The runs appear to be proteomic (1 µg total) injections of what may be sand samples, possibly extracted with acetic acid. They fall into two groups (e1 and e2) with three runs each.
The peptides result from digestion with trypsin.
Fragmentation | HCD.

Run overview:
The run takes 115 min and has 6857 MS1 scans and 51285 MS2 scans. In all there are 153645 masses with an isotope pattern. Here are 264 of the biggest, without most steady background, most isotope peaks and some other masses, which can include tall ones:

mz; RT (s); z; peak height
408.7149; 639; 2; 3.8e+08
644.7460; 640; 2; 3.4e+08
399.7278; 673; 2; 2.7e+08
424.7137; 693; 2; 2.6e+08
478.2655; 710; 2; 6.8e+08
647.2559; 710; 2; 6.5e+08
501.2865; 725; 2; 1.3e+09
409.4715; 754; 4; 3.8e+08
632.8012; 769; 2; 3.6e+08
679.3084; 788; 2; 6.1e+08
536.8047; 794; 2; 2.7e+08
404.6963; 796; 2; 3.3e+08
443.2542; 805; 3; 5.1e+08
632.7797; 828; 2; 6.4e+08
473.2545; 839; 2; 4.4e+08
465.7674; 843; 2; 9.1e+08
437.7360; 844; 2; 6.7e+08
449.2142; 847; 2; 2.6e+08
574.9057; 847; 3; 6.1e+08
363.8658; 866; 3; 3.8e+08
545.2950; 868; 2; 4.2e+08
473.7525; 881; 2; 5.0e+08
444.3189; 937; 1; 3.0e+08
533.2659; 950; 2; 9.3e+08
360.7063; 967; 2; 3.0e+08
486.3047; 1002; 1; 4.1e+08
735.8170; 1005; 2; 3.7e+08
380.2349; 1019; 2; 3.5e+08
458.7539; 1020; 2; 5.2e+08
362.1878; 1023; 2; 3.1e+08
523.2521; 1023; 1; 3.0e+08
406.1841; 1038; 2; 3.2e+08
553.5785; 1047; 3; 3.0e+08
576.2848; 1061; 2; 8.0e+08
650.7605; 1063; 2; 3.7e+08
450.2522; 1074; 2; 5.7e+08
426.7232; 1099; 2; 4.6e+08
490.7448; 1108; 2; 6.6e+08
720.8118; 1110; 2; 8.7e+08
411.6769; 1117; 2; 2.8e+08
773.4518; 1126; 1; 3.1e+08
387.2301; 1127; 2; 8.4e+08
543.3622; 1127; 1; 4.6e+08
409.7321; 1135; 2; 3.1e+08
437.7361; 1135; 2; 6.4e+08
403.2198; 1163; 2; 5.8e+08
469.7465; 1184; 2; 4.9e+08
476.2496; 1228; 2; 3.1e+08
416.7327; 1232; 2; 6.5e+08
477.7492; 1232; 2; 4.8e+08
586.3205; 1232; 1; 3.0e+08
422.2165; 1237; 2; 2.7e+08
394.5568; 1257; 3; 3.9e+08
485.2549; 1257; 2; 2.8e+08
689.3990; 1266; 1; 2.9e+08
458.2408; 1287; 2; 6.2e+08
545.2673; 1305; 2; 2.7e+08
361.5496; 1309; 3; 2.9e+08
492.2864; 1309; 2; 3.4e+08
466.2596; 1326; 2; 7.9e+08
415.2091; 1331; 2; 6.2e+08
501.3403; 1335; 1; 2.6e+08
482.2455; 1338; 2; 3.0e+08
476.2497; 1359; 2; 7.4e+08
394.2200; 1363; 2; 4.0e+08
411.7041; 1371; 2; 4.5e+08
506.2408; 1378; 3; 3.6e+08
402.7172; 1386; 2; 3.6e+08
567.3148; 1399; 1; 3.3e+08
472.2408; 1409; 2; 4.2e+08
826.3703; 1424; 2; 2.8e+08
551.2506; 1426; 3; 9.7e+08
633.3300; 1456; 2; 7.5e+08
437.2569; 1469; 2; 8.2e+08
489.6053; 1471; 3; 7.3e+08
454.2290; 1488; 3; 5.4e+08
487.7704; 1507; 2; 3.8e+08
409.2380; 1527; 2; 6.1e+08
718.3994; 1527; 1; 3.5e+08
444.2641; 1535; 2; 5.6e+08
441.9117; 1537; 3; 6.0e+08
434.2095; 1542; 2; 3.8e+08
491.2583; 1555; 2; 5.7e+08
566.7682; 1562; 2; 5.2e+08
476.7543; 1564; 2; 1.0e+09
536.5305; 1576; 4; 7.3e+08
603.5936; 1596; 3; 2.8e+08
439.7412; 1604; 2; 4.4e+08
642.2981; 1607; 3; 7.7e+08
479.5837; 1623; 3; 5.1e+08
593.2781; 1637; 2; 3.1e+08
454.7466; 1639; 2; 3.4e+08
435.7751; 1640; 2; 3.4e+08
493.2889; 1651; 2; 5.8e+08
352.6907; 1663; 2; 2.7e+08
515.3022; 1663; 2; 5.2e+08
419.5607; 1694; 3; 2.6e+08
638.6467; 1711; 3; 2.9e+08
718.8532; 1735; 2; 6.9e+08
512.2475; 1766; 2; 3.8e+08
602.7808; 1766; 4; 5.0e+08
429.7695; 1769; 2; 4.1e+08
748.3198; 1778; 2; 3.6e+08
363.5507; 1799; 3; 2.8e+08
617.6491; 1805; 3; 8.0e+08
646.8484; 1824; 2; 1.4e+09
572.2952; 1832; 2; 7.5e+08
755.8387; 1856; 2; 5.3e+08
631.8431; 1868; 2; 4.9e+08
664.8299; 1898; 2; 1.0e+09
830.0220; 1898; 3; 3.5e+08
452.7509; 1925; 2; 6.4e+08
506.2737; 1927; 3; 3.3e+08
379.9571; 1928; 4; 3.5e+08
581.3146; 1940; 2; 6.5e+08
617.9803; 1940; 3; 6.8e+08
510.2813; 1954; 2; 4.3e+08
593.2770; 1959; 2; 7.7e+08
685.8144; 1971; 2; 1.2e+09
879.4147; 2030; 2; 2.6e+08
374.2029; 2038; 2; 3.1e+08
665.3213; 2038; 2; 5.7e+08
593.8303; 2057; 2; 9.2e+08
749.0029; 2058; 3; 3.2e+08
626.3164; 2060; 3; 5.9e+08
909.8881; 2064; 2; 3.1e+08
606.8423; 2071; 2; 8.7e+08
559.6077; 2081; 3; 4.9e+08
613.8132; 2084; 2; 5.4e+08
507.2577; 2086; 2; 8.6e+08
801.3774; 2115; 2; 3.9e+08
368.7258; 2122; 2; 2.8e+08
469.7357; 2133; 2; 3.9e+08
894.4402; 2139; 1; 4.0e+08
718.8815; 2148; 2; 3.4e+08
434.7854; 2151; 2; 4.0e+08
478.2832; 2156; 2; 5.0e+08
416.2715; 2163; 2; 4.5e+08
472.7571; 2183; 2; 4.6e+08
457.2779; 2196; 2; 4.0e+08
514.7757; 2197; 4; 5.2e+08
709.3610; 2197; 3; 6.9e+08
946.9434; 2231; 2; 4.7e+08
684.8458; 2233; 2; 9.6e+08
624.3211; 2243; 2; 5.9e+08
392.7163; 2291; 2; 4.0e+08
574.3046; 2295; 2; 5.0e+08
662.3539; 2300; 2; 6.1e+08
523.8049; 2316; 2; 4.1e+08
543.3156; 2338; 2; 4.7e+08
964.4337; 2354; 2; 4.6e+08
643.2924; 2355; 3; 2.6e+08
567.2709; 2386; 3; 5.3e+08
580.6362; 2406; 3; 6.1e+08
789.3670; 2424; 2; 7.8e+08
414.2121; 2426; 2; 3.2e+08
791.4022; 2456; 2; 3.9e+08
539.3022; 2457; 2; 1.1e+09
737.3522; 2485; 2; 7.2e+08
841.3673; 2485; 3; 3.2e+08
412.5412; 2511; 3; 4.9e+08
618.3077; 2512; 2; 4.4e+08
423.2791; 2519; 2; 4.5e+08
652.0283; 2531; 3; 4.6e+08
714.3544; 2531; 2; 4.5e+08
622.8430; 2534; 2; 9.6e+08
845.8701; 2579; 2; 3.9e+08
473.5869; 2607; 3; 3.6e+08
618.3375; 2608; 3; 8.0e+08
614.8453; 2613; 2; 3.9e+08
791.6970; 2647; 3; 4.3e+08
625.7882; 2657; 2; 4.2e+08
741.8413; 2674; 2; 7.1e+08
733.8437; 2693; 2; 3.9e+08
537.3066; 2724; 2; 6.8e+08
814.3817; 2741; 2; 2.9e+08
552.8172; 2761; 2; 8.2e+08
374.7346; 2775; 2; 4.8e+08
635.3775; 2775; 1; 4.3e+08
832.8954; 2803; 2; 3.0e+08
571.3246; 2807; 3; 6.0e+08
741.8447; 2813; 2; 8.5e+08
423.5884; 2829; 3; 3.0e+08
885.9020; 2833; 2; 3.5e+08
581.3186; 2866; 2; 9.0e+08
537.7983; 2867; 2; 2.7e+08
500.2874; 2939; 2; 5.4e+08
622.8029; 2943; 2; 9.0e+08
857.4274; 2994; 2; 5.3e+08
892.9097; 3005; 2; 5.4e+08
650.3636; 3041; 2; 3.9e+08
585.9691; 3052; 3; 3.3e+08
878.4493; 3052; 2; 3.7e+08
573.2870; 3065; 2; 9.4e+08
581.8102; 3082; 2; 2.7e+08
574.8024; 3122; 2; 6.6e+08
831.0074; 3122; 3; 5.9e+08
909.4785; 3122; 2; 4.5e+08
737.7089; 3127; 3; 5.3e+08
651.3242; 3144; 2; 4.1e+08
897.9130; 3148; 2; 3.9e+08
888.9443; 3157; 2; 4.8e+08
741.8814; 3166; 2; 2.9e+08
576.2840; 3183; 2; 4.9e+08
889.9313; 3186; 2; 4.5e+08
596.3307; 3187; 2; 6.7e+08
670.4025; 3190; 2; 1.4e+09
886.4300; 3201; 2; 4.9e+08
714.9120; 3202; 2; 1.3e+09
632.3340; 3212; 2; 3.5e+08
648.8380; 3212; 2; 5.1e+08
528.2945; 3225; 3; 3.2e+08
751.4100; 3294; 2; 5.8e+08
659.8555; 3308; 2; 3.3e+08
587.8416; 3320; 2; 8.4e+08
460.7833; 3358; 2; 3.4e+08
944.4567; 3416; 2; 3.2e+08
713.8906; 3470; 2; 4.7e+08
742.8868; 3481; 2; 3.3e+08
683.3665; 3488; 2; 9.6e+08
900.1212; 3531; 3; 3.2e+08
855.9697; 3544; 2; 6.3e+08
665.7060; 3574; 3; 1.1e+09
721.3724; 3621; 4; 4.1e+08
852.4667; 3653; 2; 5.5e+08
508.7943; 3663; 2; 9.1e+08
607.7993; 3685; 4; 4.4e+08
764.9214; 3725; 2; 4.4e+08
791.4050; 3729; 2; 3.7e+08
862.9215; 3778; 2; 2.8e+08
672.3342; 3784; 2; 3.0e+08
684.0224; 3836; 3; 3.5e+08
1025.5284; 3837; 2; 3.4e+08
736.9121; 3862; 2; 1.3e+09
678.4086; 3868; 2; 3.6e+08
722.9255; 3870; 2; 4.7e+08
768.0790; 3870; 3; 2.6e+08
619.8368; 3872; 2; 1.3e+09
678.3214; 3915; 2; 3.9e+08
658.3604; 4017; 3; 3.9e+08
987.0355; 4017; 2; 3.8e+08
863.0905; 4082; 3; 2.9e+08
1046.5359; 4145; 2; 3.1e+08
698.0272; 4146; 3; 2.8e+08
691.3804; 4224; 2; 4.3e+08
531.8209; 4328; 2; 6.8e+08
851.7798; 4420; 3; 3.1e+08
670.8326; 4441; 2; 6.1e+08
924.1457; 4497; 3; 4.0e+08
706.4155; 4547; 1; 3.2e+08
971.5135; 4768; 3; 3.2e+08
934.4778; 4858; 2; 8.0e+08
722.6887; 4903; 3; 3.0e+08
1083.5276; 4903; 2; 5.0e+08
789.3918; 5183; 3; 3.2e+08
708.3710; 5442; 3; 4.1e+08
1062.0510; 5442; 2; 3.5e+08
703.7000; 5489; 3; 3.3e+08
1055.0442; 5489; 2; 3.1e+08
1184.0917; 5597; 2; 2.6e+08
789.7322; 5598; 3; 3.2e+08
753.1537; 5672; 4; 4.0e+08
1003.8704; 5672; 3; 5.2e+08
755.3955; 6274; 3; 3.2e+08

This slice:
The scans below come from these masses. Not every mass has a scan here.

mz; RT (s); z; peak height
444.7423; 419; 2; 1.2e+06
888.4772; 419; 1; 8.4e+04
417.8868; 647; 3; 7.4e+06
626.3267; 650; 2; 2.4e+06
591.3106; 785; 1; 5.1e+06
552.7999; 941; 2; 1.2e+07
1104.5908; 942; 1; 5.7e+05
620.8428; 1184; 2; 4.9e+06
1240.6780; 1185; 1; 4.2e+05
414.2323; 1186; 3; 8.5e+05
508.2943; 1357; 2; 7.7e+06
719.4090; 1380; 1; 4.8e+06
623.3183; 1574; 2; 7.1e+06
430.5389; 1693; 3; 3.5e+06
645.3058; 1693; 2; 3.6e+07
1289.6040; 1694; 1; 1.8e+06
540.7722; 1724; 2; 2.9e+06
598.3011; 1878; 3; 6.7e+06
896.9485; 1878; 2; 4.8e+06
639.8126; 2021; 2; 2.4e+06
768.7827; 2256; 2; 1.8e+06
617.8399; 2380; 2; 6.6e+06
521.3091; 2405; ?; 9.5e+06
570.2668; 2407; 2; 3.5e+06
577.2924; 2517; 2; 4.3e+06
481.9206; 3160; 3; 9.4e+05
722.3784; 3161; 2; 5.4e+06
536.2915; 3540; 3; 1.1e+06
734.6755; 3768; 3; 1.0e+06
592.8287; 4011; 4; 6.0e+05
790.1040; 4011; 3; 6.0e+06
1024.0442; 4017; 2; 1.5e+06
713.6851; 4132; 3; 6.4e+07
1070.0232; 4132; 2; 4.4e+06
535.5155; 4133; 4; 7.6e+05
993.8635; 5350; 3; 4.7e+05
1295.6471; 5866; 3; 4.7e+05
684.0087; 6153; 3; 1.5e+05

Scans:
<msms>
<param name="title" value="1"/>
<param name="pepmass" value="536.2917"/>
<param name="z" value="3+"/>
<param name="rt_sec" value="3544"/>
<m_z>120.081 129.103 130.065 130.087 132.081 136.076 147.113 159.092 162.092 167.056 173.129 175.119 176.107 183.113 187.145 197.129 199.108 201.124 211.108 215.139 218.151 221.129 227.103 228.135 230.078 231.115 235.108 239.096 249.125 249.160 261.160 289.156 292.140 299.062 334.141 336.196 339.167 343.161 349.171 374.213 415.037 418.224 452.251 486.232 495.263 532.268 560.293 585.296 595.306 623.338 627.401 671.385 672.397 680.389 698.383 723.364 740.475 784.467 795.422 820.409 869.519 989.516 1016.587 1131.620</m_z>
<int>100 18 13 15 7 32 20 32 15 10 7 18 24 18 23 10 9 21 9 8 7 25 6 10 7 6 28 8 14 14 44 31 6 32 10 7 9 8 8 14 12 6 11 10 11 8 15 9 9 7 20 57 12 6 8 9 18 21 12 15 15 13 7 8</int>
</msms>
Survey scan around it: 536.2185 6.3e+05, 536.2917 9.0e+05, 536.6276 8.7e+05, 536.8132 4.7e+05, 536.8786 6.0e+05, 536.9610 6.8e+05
Peaks accounted for: y1 +K = 147.113, y6 = 627.401, y7 +I = 740.475, y8 +E = 869.519, y9 +F = 1016.587, y10 +D = 1131.620, y11^2 +N = 623.338, b2 +FT = 249.125, y1-H2O = 129.103, y1-NH3 = 130.087, b2-H2O = 231.115, a2 = 221.129, internal-IND = 343.161, imm. F = 120.081
Match: FTINDFEIGRPLGK
Chance of being right: 99%

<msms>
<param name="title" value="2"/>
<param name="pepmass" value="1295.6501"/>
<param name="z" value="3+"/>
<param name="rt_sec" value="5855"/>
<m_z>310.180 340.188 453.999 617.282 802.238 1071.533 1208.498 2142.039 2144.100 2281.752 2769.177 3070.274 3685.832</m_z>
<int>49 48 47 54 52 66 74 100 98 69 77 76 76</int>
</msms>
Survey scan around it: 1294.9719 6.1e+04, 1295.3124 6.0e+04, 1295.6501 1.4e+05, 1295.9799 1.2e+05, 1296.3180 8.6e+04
Peaks accounted for: y2 +YK = 310.180, y17 = 2142.039, y17^2 = 1071.533, b6 = 617.282, internal-PLE = 340.188
Match: VATC(cam)ANQDPLEATTGLVPLFGIDVWEHAYYLQYK picked at isotope +2
Chance of being right: 55%

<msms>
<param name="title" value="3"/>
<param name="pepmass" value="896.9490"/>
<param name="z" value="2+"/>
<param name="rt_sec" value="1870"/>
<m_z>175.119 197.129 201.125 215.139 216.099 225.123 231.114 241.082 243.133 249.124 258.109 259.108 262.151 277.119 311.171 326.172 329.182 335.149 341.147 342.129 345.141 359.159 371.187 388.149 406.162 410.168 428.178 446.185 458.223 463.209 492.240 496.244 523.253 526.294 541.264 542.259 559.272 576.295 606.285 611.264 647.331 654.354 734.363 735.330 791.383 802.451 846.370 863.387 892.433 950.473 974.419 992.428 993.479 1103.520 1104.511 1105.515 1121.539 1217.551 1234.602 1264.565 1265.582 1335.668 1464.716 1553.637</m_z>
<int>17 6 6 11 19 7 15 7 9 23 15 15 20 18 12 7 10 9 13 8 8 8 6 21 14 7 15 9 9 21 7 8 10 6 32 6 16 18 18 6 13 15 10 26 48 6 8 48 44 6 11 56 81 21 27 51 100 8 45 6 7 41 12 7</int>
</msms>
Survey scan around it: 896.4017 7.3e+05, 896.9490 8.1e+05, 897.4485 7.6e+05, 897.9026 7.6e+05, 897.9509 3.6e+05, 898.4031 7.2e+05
Peaks accounted for: y1 +R = 175.119, y2 +C(cam) = 335.149, y3 +Q = 463.209, y4 +I = 576.295, y5 +A = 647.331, y6 +S = 734.363, y7 +G = 791.383, y8 +T = 892.433, y9 +T = 993.479, y10 +Q = 1121.539, y12 +TI = 1335.668, y13 +E = 1464.716, b2 +LS = 201.125, b3 +Q = 329.182, b4 +E = 458.223, b5 +T = 559.272, y3-NH3 = 446.185, y10-H2O = 1103.520, y10-NH3 = 1104.511, b3-H2O = 311.171, b5-H2O = 541.264, internal-TI-H2O = 197.129, internal-TI = 215.139, internal-SQ = 216.099, internal-QE = 258.109, internal-QET-H2O = 341.147, internal-SQE = 345.141, internal-QET = 359.159
Match: LSQETIQTTGSAIQC(cam)R
Chance of being right: 99%

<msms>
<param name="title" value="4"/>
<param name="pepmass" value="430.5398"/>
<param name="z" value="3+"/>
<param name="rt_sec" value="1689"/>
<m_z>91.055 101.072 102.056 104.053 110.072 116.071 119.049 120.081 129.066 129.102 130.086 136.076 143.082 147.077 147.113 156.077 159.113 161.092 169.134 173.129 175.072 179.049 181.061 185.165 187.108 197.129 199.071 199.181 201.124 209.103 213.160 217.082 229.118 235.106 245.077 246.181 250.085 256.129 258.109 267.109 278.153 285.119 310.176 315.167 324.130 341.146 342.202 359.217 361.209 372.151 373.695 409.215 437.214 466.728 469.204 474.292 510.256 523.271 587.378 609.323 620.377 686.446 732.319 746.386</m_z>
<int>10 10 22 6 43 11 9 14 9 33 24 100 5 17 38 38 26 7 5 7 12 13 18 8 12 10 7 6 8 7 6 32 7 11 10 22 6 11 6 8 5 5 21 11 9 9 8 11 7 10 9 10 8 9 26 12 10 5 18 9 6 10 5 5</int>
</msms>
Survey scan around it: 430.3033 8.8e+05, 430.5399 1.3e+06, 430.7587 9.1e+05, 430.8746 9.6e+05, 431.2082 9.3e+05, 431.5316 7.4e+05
Peaks accounted for: y1 +K = 147.113, y2 +Y = 310.176, y4 +AE = 510.256, y5 +V = 609.323, y6 +H = 746.386, y6^2 = 373.695, y7^2 +A = 409.215, y8^2 +D = 466.728, y9^2 +L = 523.271, b2 +DE = 245.077, b6^2 = 341.146, y1-H2O = 129.102, y1-NH3 = 130.086, y2-NH3^2 = 147.077, a2 = 217.082, internal-DAH = 324.130, internal-LDAH = 437.214, imm. E = 102.056, imm. H = 110.072, imm. Y = 136.076
Match: DELDAHVAEYK
Chance of being right: 99%

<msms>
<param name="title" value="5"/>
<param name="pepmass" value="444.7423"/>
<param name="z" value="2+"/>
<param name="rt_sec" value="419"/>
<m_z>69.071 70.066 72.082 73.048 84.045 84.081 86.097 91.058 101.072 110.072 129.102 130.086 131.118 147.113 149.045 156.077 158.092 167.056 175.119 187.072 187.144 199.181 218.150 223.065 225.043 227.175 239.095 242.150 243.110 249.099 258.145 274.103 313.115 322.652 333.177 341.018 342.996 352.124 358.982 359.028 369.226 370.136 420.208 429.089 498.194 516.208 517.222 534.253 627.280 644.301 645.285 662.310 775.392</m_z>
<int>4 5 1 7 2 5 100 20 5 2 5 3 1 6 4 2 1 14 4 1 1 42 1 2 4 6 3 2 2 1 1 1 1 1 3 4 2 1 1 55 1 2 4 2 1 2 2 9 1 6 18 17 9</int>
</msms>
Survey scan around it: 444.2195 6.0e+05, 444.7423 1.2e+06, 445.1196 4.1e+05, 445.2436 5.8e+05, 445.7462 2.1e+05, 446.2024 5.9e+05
Peaks accounted for: y1 +K = 147.113, y3 +GE = 333.177, y4 +S = 420.208, y5 +N = 534.253, y6 +Q = 662.310, y7 +I = 775.392, b2 +II = 227.175, y1-H2O = 129.102, y1-NH3 = 130.086, y2-H2O = 258.145, y5-NH3 = 517.222, y6-H2O = 644.301, y6-NH3 = 645.285, y6-H2O^2 = 322.652, a2 = 199.181, internal-GE = 187.072, internal-IQ = 242.150, internal-QN = 243.110, internal-SGE = 274.103, imm. E-H2O = 84.045, imm. K-NH3 = 84.081, imm. L/I = 86.097, imm. Q = 101.072
Match: IIQNSGEK
Chance of being right: 99%

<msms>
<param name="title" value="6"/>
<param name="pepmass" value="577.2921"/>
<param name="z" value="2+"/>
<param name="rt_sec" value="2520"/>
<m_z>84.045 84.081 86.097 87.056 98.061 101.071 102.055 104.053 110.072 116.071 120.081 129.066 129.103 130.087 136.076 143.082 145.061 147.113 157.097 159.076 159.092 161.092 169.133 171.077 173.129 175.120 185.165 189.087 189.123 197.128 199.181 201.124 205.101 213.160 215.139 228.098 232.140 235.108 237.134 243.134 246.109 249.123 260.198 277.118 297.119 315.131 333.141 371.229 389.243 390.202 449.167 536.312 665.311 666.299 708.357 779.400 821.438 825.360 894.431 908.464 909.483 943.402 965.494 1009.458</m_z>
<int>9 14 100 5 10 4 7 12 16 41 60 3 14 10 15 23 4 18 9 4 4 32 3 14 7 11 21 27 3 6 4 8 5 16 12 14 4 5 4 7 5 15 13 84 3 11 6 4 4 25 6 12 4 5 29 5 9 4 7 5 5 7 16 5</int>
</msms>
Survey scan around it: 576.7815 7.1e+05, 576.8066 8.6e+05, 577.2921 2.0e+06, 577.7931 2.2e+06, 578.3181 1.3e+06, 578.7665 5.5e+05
Peaks accounted for: y1 +K = 147.113, y2 +L = 260.198, y3 +E = 389.243, y4 +F = 536.312, y6 +GD = 708.357, y7 +I = 821.438, y9 +GS = 965.494, b2 +ST = 189.087, b3 +G = 246.109, b4 +S = 333.141, y1-H2O = 129.103, y1-NH3 = 130.087, y3-H2O = 371.229, b2-H2O = 171.077, b3-H2O = 228.098, b4-H2O = 315.131, a2 = 161.092, internal-GS = 145.061, internal-TG = 159.076, internal-SI-CO = 173.129, internal-SI = 201.124, internal-EL-CO = 215.139, internal-EL = 243.134, internal-FE-CO = 249.123, internal-FE = 277.118, internal-FEL = 390.202, internal-GDFE = 449.167, imm. E-H2O = 84.045, imm. K-NH3 = 84.081, imm. L/I = 86.097, imm. E = 102.055, imm. F = 120.081
Match: STGSIGDFELK
Chance of being right: 99%

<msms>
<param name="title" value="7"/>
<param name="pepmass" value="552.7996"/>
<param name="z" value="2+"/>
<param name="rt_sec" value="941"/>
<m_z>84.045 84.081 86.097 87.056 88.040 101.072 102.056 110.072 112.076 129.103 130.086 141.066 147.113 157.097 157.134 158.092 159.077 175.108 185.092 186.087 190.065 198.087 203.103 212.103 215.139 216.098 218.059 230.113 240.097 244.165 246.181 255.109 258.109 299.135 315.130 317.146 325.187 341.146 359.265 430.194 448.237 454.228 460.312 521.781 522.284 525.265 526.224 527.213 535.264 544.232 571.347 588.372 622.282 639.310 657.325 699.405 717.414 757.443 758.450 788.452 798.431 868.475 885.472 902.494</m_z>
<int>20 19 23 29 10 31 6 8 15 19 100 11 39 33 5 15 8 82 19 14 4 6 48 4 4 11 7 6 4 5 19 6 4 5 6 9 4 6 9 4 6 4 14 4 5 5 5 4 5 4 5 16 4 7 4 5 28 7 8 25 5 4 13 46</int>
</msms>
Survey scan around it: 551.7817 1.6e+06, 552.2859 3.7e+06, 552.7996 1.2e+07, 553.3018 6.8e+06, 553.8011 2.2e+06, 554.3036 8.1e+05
Peaks accounted for: y1 +K = 147.113, y2 +V = 246.181, y3 +L = 359.265, y4 +T = 460.312, y5 +Q = 588.372, y6 +E = 717.414, y7 +A = 788.452, y8 +N = 902.494, b2 +TT = 203.103, b3 +N = 317.146, y1-H2O = 129.103, y1-NH3 = 130.086, y5-NH3 = 571.347, y6-H2O = 699.405, y8-NH3 = 885.472, b2-H2O = 185.092, b3-H2O = 299.135, a2 = 175.108, internal-NA-CO = 158.092, internal-NA = 186.087, internal-TN-H2O = 198.087, internal-QT-H2O = 212.103, internal-TL = 215.139, internal-TN = 216.098, internal-QT = 230.113, internal-EQ-H2O = 240.097, internal-EQ = 258.109, internal-NAE = 315.130, internal-AEQT = 430.194, imm. E-H2O = 84.045, imm. K-NH3 = 84.081, imm. L/I = 86.097, imm. N = 87.056, imm. Q = 101.072, imm. E = 102.056
Match: TTNAEQTLVK
Chance of being right: 99%

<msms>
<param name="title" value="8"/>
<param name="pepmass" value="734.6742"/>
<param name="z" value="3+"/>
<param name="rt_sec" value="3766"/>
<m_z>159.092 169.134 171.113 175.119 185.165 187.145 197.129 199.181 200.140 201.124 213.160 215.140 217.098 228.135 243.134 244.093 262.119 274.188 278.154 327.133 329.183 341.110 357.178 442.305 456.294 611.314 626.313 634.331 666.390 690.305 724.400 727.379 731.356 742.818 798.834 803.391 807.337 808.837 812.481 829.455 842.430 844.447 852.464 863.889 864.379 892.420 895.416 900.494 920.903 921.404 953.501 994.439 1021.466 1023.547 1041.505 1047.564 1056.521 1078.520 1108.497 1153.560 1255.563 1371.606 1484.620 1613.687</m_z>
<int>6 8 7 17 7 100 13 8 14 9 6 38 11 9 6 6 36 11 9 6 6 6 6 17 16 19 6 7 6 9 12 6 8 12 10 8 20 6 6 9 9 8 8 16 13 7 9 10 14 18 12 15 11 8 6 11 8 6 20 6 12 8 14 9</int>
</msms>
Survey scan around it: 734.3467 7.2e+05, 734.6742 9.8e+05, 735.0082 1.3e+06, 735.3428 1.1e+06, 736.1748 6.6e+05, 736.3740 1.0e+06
Peaks accounted for: y2 +MK = 278.154, y5 +REA = 634.331, y7 +EE = 892.420, y8 +E = 1021.466, y9 +S = 1108.497, y10 +F = 1255.563, y12 +ND = 1484.620, y12^2 = 742.818, y13 +E = 1613.687, y13^2 = 807.337, y14^2 +I = 863.889, y15^2 +N = 920.903, y16^2 +F = 994.439, b2 +TL = 215.140, y13-NH3^2 = 798.834, b2-H2O = 197.129, a2 = 187.145, internal-NI-CO = 200.140, internal-NI = 228.135, internal-IE = 243.134, internal-EN = 244.093, internal-FN = 262.119, internal-NIE = 357.178, y15^2 iso1 = 921.404
Match: TLFNIENDFSEEEREAMK
Chance of being right: 99%
Probably co-isolated: VPDNSIIIGNMFAYSHPVVK (3+), giving y4 = 442.305, b6 = 626.313, y6 = 666.390, y7 = 829.455, y8 = 900.494, b10 = 1023.547, y9 = 1047.564

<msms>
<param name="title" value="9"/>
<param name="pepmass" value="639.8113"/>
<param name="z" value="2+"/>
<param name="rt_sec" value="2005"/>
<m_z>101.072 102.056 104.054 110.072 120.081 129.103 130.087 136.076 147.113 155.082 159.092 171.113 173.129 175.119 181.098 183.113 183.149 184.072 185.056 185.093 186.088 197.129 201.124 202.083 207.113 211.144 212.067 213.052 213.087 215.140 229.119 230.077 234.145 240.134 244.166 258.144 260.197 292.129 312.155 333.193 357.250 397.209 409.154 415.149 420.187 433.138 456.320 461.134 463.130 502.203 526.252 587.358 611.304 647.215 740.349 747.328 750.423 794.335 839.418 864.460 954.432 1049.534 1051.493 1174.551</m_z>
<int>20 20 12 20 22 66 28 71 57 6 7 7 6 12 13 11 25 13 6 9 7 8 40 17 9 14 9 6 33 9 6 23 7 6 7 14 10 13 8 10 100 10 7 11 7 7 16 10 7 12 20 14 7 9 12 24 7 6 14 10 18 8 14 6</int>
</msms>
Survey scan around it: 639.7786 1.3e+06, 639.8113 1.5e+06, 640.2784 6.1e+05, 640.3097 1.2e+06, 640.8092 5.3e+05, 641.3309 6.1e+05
Peaks accounted for: y1 +K = 147.113, y2 +I = 260.197, y3 +P = 357.250, y4 +V = 456.320, y5 +M = 587.358, y6 +Y = 750.423, y7 +N = 864.460, b2 +NN(deam) = 230.077, y1-H2O = 129.103, y1-NH3 = 130.087, b2-H2O = 212.067, b2-NH3 = 213.052, a2 = 202.083, internal-NYM = 409.154, imm. Q = 101.072, imm. M = 104.054, imm. Y = 136.076
Match: NN(deam)GQNYMVPIK
Chance of being right: 80%
Also possible: N(deam)NGQNYMVPIK (15%)
These differ only in where the modification sits.

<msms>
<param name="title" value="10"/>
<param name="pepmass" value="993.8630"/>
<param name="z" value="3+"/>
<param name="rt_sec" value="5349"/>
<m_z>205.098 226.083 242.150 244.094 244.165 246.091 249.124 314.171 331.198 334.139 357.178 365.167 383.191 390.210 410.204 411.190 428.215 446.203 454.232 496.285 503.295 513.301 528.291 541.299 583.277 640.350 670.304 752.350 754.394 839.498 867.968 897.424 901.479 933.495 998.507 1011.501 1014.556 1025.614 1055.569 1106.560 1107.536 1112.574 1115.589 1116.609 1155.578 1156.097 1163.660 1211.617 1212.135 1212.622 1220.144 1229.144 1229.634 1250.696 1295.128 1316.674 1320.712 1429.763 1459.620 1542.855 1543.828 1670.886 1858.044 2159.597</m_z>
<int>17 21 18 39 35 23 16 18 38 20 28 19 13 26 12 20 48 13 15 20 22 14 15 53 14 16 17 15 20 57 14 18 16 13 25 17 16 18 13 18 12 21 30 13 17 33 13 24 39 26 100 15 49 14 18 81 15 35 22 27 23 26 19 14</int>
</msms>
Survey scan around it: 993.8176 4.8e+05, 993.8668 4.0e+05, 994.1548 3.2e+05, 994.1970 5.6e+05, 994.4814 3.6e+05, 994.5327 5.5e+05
Peaks accounted for: y3 +TNR = 390.210, y4 +L = 503.295, y5 +H = 640.350, y6 +N = 754.394, y7 +F = 901.479, y8 +L = 1014.556, y9 +T = 1115.589, y10 +N = 1229.634, y11 +S = 1316.674, y12 +I = 1429.763, y13 +L = 1542.855, y14 +Q = 1670.886, y21^2 = 1220.144, b3 +AIE = 314.171, b4 +N = 428.215, b5 +L = 541.299, y10-H2O = 1211.617, y10-NH3 = 1212.622, y19-NH3^2 = 1106.560, b4-H2O = 410.204, b4-NH3 = 411.190, a5 = 513.301, internal-EN-H2O = 226.083, internal-QL = 242.150, internal-EN = 244.094, internal-IEN = 357.178, internal-ENLP = 454.232, internal-PIENE = 583.277, internal-PIENES = 670.304
Match: AIENLPIENESVQLISNTLFNHLTNR
Chance of being right: 99%

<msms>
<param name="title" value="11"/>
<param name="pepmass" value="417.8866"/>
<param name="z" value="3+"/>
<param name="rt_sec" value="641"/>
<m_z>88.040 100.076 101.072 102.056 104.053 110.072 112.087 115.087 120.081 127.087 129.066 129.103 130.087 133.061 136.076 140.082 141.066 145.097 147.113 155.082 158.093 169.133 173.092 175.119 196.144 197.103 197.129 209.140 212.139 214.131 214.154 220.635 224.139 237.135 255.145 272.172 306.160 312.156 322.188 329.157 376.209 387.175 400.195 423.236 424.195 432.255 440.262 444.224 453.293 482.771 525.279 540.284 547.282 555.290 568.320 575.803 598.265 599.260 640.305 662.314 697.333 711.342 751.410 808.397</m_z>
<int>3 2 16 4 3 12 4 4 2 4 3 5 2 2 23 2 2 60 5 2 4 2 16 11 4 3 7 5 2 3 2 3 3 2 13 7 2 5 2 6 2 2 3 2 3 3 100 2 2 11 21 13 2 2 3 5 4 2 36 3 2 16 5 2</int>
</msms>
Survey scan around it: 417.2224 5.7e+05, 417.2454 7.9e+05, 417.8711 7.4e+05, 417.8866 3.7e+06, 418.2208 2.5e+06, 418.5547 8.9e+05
Peaks accounted for: y1 +R = 175.119, y2 +P = 272.172, y4 +PA = 440.262, y4^2 = 220.635, y5 +D = 555.290, y7 +PV = 751.410, y7^2 = 376.209, y9^2 +GR = 482.771, y10^2 +D = 540.284, y11^2 +A = 575.803, b2 +TA = 173.092, y1-NH3 = 158.093, y2-NH3 = 255.145, y4-NH3 = 423.236, b2-H2O = 155.082, a2 = 145.097, internal-PV-CO = 169.133, internal-PV = 197.129, internal-GR = 214.131, internal-PVD = 312.156, internal-DGR = 329.157, internal-ADGR = 400.195, imm. D = 88.040, imm. R-NH3 = 112.087
Match: TADGRPVDPAPR
Chance of being right: 99%

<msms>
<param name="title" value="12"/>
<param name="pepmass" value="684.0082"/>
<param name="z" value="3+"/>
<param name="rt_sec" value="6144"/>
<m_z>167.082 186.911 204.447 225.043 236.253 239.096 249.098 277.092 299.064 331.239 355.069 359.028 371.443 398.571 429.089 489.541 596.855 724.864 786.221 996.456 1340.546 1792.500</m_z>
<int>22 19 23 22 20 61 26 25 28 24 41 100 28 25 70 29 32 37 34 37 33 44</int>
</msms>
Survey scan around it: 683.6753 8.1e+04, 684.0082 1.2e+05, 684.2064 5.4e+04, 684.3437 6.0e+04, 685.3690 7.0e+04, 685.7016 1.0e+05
Peaks accounted for: -
Match: no reliable match

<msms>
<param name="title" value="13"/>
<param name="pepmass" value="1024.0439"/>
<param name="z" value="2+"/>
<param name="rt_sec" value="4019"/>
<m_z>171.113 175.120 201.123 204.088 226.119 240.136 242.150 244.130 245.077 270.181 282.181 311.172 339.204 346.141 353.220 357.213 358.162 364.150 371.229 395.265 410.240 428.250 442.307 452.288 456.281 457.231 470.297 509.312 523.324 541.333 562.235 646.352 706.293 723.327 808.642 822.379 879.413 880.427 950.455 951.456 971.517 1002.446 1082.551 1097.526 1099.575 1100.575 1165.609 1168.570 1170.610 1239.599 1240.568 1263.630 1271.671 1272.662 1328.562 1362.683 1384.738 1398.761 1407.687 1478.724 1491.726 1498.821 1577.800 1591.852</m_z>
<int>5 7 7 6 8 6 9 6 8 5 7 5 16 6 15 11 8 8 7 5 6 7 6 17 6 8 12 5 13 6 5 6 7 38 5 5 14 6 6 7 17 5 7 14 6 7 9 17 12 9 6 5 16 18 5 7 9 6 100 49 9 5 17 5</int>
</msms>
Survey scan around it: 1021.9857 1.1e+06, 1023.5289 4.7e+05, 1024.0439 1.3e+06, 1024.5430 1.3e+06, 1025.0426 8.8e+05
Peaks accounted for: y1 +R = 175.120, y5 = 723.327, y7 +GV = 879.413, y8 +A = 950.455, y9 +F = 1097.526, y10 +A = 1168.570, y11 +A = 1239.599, y13 +PA = 1407.687, y14 +A = 1478.724, y15 +V = 1577.800, b2 +LG = 171.113, b3 +V = 270.181, b4 +S = 357.213, b5 +L = 470.297, y5-NH3 = 706.293, b4-H2O = 339.204, b5-H2O = 452.288, a5 = 442.307, internal-SL = 201.123, internal-PQ = 226.119, internal-APA = 240.136, internal-GVS = 244.130, internal-APAA = 311.172, internal-SLVA = 371.229, y8 iso1 = 951.456
Match: LGVSLVAPAAAFAGVPQYC(cam)R
Chance of being right: 99%

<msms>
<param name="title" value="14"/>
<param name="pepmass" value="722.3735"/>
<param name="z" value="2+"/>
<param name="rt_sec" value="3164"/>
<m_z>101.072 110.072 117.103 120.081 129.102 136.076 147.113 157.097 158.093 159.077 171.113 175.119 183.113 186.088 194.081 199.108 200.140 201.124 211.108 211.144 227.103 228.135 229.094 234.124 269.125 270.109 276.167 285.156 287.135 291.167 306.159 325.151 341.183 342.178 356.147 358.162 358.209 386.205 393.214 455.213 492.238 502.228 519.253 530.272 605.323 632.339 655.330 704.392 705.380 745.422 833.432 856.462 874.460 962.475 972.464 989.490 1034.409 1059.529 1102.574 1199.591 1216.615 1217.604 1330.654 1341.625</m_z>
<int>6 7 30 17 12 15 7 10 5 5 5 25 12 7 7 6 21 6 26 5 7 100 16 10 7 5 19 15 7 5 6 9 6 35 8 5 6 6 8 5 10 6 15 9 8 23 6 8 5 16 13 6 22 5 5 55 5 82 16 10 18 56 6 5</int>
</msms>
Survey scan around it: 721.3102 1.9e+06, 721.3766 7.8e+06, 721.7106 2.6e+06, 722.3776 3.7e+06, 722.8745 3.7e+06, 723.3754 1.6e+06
Peaks accounted for: y1 +R = 175.119, y2 +T = 276.167, y4 +NE = 519.253, y5 +L = 632.339, y6 +I = 745.422, y7 +E = 874.460, y8 +D = 989.490, y9 +I = 1102.574, y10 +N = 1216.615, y11 +N = 1330.654, b2 +IN = 228.135, b3 +N = 342.178, y1-NH3 = 158.093, y4-NH3 = 502.228, y8-NH3 = 972.464, y10-NH3 = 1199.591, b2-NH3 = 211.108, b3-NH3 = 325.151, a2 = 200.140, internal-NN = 229.094, internal-IDE = 358.162
Match: INNIDEILNETR
Chance of being right: 90%

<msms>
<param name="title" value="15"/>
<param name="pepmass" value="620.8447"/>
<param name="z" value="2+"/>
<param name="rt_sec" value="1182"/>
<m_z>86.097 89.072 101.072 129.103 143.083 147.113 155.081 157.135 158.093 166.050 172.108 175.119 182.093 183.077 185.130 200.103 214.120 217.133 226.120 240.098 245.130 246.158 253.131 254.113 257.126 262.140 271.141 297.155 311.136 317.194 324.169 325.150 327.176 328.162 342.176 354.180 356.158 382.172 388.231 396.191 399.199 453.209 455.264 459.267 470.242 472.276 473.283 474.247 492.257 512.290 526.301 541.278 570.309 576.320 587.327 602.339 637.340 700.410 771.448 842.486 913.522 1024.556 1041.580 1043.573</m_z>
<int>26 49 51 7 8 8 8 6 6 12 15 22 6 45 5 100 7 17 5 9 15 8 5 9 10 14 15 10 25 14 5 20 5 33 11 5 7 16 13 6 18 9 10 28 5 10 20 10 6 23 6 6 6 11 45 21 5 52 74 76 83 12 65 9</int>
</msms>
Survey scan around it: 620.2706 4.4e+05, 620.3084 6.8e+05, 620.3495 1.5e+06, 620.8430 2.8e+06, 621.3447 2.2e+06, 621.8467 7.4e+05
Peaks accounted for: y1 +R = 175.119, y2 +A = 246.158, y3 +A = 317.194, y4 +A = 388.231, y5 +A = 459.267, y6 +Q = 587.327, y7 +L = 700.410, y8 +A = 771.448, y9 +A = 842.486, y10 +A = 913.522, y11 +Q = 1041.580, b2 +AQ = 200.103, b3 +Q = 328.162, b4 +A = 399.199, b6 +AA = 541.278, y1-NH3 = 158.093, y11-NH3 = 1024.556, b2-H2O = 182.093, b2-NH3 = 183.077, b3-NH3 = 311.136, b4-NH3 = 382.172, b5-NH3 = 453.209, a2 = 172.108, internal-AA = 143.083, internal-AL-CO = 157.135, internal-AL = 185.130, internal-AAA = 214.120, internal-QQ = 257.126, internal-QAA = 271.141, internal-QAAA = 342.176, imm. L/I = 86.097, imm. Q = 101.072
Match: AQQAAALQAAAAR
Chance of being right: 99%

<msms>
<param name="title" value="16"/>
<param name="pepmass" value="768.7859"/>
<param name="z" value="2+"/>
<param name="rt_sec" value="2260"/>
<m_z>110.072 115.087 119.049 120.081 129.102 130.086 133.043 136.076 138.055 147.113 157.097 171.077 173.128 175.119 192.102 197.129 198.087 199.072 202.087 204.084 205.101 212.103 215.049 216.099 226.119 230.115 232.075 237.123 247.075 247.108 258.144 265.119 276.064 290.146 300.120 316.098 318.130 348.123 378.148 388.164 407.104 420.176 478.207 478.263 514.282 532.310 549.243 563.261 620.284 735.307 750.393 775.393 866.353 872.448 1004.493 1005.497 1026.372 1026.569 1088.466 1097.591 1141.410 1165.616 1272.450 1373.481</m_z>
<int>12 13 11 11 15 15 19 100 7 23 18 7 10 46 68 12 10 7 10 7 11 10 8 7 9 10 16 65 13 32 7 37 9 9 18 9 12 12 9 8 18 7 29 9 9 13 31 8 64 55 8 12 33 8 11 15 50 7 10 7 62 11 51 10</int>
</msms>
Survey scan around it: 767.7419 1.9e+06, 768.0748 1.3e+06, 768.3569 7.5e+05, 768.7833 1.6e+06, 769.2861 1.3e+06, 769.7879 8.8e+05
Peaks accounted for: y1 +R = 175.119, y2 +D = 290.146, y4 +GM = 478.207, y5 +A = 549.243, y6 +A = 620.284, y7 +D = 735.307, y8 +M = 866.353, y9 +C(cam) = 1026.372, y10 +D = 1141.410, y11 +M = 1272.450, y12 +T = 1373.481, b2 +YT = 265.119, b2-H2O = 247.108, b3-H2O = 378.148, a2 = 237.123, internal-MD = 247.075, internal-DC(cam) = 276.064, internal-TMD = 348.123, internal-MDC(cam) = 407.104, imm. C(cam) = 133.043, imm. Y = 136.076
Match: YTMDC(cam)MDAAGMDR
Chance of being right: 99%

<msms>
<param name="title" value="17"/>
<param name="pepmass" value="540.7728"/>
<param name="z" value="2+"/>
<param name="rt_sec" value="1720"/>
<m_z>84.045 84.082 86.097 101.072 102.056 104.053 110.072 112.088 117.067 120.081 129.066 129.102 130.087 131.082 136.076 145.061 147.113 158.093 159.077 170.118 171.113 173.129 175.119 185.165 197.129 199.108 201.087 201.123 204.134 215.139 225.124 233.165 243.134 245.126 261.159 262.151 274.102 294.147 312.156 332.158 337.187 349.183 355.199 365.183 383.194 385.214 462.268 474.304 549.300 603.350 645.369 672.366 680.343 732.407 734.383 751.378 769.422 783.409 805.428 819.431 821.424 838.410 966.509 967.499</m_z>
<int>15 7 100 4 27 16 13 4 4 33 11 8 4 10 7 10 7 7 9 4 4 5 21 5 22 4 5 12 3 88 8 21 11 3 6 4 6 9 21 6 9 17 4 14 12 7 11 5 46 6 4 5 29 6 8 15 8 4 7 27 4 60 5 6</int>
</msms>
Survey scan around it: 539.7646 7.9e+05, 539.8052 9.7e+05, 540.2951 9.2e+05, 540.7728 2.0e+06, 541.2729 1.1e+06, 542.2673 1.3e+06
Peaks accounted for: y1 +R = 175.119, y2 +S = 262.151, y3 +S = 349.183, y4 +I = 462.268, y5 +S = 549.300, y6 +M = 680.343, y7 +A = 751.378, y8 +S = 838.410, b2 +EI = 243.134, y1-NH3 = 158.093, y2-NH3 = 245.126, y3-NH3 = 332.158, b2-H2O = 225.124, b3-H2O = 312.156, b4-H2O = 383.194, a1 = 102.056, a2 = 215.139, internal-SA-CO = 131.082, internal-SA = 159.077, internal-IS-CO = 173.129, internal-IS = 201.123, imm. E-H2O = 84.045, imm. L/I = 86.097, imm. M = 104.053, imm. R-NH3 = 112.088
Match: EISAMSISSR
Chance of being right: 99%

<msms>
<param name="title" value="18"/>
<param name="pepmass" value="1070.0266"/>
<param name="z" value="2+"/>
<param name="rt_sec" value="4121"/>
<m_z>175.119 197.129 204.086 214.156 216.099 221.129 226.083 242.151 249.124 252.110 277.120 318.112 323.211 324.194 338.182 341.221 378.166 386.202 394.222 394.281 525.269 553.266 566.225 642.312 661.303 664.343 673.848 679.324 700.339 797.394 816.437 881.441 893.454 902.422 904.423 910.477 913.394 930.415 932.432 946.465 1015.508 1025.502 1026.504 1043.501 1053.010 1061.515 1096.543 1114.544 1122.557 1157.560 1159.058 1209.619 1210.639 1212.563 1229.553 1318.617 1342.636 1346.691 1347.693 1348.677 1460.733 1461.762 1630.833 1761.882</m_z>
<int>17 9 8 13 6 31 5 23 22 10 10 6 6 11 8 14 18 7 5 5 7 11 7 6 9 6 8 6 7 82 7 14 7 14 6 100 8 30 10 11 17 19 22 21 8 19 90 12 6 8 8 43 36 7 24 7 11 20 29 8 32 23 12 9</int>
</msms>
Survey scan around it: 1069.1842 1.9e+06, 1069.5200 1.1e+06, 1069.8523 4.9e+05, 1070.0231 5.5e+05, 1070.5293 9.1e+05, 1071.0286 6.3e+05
Peaks accounted for: y1 +R = 175.119, y2 +Y = 338.182, y4 +SQ = 553.266, y5 +F = 700.339, y6 +P = 797.394, y7 +L = 910.477, y8 +D = 1025.502, y9 +A = 1096.543, y10 +I = 1209.619, y11 +H = 1346.691, y11^2 = 673.848, y12 +N = 1460.733, y14 +GL = 1630.833, y15 +M = 1761.882, y15^2 = 881.441, b2 +TF = 249.124, b3 +E = 378.166, b5 +MG = 566.225, b6 +L = 679.324, b8 +NH = 930.415, b9 +I = 1043.501, b10 +A = 1114.544, b11 +D = 1229.553, b12 +L = 1342.636, y7-NH3 = 893.454, b6-H2O = 661.303, b8-NH3 = 913.394, a2 = 221.129, a8 = 902.422, a9 = 1015.508, parent-NH3^2 = 1061.515, internal-SQ = 216.099, internal-NH = 252.110, internal-FE = 277.120, internal-EMG = 318.112, y8 iso1 = 1026.504, y11 iso1 = 1347.693
Match: TFEMGLNHIADLPFSQYR
Chance of being right: 99%

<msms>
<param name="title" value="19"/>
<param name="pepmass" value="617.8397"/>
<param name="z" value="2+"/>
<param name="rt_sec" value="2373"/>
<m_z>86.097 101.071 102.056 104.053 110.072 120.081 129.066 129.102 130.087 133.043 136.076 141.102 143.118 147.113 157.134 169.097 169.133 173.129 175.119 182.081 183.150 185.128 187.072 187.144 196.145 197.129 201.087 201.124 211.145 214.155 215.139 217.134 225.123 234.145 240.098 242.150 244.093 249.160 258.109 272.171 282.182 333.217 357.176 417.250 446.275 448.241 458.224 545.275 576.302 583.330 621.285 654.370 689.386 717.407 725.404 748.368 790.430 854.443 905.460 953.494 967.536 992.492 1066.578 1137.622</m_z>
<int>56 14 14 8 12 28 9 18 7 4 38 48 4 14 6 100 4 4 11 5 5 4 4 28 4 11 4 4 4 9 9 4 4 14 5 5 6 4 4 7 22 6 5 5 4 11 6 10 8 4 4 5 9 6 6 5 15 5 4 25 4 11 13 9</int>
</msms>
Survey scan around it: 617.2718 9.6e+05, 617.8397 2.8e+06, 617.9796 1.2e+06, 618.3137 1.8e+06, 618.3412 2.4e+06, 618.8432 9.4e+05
Peaks accounted for: y1 +K = 147.113, y2 +S = 234.145, y3 +V = 333.217, y4 +D = 448.241, y5 +Q = 576.302, y6 +L = 689.386, y7 +T = 790.430, y8 +Y = 953.494, y9 +I = 1066.578, y10 +A = 1137.622, b2 +PA = 169.097, b3 +I = 282.182, y1-H2O = 129.102, y1-NH3 = 130.087, a2 = 141.102, internal-AI-CO = 157.134, internal-AI = 185.128, internal-TL-CO = 187.144, internal-TL-H2O = 197.129, internal-LQ-CO = 214.155, internal-TL = 215.139, internal-LQ = 242.150, internal-QD = 244.093, internal-LQD = 357.176, internal-TLQD = 458.224, imm. L/I = 86.097, imm. Q = 101.071, imm. Y = 136.076
Match: PAIYTLQDVSK
Chance of being right: 99%

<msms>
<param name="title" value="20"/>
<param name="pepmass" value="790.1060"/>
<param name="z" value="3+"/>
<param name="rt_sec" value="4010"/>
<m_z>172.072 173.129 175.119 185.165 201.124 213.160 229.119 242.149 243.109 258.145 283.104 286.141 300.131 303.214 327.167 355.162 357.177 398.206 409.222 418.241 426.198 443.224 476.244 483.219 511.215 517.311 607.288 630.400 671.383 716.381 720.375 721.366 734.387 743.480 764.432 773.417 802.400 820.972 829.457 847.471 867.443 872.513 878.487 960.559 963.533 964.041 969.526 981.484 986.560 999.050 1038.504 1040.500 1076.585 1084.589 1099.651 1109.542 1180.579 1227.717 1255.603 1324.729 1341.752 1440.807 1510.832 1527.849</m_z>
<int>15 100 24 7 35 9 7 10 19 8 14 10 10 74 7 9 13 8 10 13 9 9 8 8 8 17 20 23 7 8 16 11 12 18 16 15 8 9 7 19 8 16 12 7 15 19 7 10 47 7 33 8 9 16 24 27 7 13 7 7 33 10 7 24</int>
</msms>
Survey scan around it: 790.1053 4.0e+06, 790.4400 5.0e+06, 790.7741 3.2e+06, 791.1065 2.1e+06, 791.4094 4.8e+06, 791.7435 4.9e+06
Peaks accounted for: y1 +R = 175.119, y2 +K = 303.214, y3 +D = 418.241, y4 +V = 517.311, y5 +I = 630.400, y6 +I = 743.480, y7 +E = 872.513, y8 +N = 986.560, y9 +L = 1099.651, y10 +Q = 1227.717, y11 +N = 1341.752, y11^2 = 671.383, y12 +V = 1440.807, y13 +S = 1527.849, y13^2 = 764.432, y14^2 +I = 820.972, y15^2 +D = 878.487, y17^2 +GL = 963.533, y18^2 +A = 999.050, y20^2 +GN = 1084.589, b2 +SI = 201.124, b3 +G = 258.145, b5 +NA = 443.224, y8-NH3 = 969.526, y11-NH3 = 1324.729, y13-NH3 = 1510.832, b4-NH3 = 355.162, b5-NH3 = 426.198, b6-NH3 = 483.219, a2 = 173.129, internal-GN = 172.072, internal-IV-CO = 185.165, internal-IV = 213.160, internal-LD = 229.119, internal-QL = 242.149, internal-NQ = 243.109, internal-GLD = 286.141, internal-GNAG = 300.131, internal-LNE = 357.177, y17^2 iso1 = 964.041
Match: SIGNAGLDISVNQLNEIIVDKR
Chance of being right: 90%

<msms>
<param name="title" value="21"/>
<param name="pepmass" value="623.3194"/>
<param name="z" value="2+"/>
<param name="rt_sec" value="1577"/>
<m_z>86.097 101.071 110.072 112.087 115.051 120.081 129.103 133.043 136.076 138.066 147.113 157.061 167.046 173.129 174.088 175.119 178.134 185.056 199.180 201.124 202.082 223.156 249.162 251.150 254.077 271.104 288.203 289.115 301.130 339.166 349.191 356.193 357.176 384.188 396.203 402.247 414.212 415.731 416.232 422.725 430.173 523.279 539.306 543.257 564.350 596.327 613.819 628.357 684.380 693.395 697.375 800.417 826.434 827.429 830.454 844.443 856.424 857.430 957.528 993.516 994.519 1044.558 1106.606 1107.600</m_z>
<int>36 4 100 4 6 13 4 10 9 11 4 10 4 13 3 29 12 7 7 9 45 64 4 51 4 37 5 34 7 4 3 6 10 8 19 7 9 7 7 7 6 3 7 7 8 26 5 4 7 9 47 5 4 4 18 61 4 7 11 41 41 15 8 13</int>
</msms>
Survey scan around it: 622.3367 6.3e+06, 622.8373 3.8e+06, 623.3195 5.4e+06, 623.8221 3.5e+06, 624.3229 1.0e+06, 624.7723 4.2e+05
Peaks accounted for: y1 +R = 175.119, y2 +L = 288.203, y3 +N = 402.247, y4 +H = 539.306, y5 +G = 596.327, y6 +T = 697.375, y6^2 = 349.191, y7 +F = 844.443, y7^2 = 422.725, y8 +L = 957.528, y9 +S = 1044.558, b2 +SN = 202.082, b3 +S = 289.115, y7-H2O = 826.434, y7-NH3^2 = 414.212, b2-NH3 = 185.056, b3-H2O = 271.104, b4-H2O = 384.188, a2 = 174.088, internal-SL-CO = 173.129, internal-SL = 201.124, imm. L/I = 86.097, imm. H = 110.072, imm. R-NH3 = 112.087, imm. F = 120.081
Match: SNSLFTGHNLR
Chance of being right: 99%

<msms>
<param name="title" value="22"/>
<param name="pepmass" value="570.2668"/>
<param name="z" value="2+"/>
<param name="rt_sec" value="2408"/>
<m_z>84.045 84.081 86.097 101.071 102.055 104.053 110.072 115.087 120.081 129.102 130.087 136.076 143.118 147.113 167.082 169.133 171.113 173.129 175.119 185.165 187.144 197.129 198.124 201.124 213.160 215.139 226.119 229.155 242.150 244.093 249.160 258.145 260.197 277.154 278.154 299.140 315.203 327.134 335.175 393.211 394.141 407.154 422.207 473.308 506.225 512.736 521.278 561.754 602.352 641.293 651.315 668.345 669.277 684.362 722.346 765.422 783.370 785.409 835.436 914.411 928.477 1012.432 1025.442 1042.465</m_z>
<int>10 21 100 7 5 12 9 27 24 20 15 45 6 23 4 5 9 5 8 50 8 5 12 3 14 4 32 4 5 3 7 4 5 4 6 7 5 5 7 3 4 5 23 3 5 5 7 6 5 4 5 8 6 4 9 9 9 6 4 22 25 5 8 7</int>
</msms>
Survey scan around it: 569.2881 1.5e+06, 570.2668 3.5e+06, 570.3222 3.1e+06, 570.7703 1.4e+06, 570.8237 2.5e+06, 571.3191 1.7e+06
Peaks accounted for: y1 +K = 147.113, y2 +M = 278.154, y3 +G = 335.175, y4 +S = 422.207, y5 +V = 521.278, y6 +F = 668.345, y7 +D = 783.370, y8 +M = 914.411, y9 +Q = 1042.465, b2 +PQ = 226.119, y1-H2O = 129.102, y1-NH3 = 130.087, y6-NH3 = 651.315, y9-NH3 = 1025.442, y9-H2O^2 = 512.736, a2 = 198.124, parent-NH3^2 = 561.754, internal-MDF = 394.141, imm. Q-NH3 = 84.045, imm. K-NH3 = 84.081, imm. Q = 101.071, imm. M = 104.053, imm. F = 120.081
Match: PQMDFVSGMK
Chance of being right: 99%

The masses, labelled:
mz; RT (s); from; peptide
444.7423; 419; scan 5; IIQNSGEK
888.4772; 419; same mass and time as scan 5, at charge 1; IIQNSGEK
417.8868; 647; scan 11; TADGRPVDPAPR
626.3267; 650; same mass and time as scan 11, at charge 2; TADGRPVDPAPR
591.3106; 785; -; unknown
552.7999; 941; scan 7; TTNAEQTLVK
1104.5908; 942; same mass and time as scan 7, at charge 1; TTNAEQTLVK
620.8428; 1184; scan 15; AQQAAALQAAAAR
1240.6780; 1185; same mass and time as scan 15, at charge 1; AQQAAALQAAAAR
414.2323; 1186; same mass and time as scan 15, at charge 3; AQQAAALQAAAAR
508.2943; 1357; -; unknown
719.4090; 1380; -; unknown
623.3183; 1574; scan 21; SNSLFTGHNLR
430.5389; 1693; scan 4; DELDAHVAEYK
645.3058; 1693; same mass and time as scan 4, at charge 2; DELDAHVAEYK
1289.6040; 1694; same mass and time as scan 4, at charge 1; DELDAHVAEYK
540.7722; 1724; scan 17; EISAMSISSR
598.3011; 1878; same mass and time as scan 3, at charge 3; LSQETIQTTGSAIQC(cam)R
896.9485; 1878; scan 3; LSQETIQTTGSAIQC(cam)R
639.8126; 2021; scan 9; NN(deam)GQNYMVPIK (site uncertain)
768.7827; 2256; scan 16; YTMDC(cam)MDAAGMDR
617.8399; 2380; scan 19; PAIYTLQDVSK
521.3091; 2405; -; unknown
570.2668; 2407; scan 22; PQMDFVSGMK
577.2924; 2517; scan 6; STGSIGDFELK
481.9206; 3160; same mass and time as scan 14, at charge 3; INNIDEILNETR
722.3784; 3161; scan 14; INNIDEILNETR
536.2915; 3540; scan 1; FTINDFEIGRPLGK
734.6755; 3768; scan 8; TLFNIENDFSEEEREAMK
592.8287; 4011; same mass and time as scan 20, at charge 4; SIGNAGLDISVNQLNEIIVDKR
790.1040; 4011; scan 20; SIGNAGLDISVNQLNEIIVDKR
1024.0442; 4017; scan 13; LGVSLVAPAAAFAGVPQYC(cam)R
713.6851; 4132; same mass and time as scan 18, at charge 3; TFEMGLNHIADLPFSQYR
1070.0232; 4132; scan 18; TFEMGLNHIADLPFSQYR
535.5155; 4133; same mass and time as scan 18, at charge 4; TFEMGLNHIADLPFSQYR
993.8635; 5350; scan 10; AIENLPIENESVQLISNTLFNHLTNR
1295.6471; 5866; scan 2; VATC(cam)ANQDPLEATTGLVPLFGIDVWEHAYYLQYK picked at isotope +2 (uncertain)
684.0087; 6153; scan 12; unknown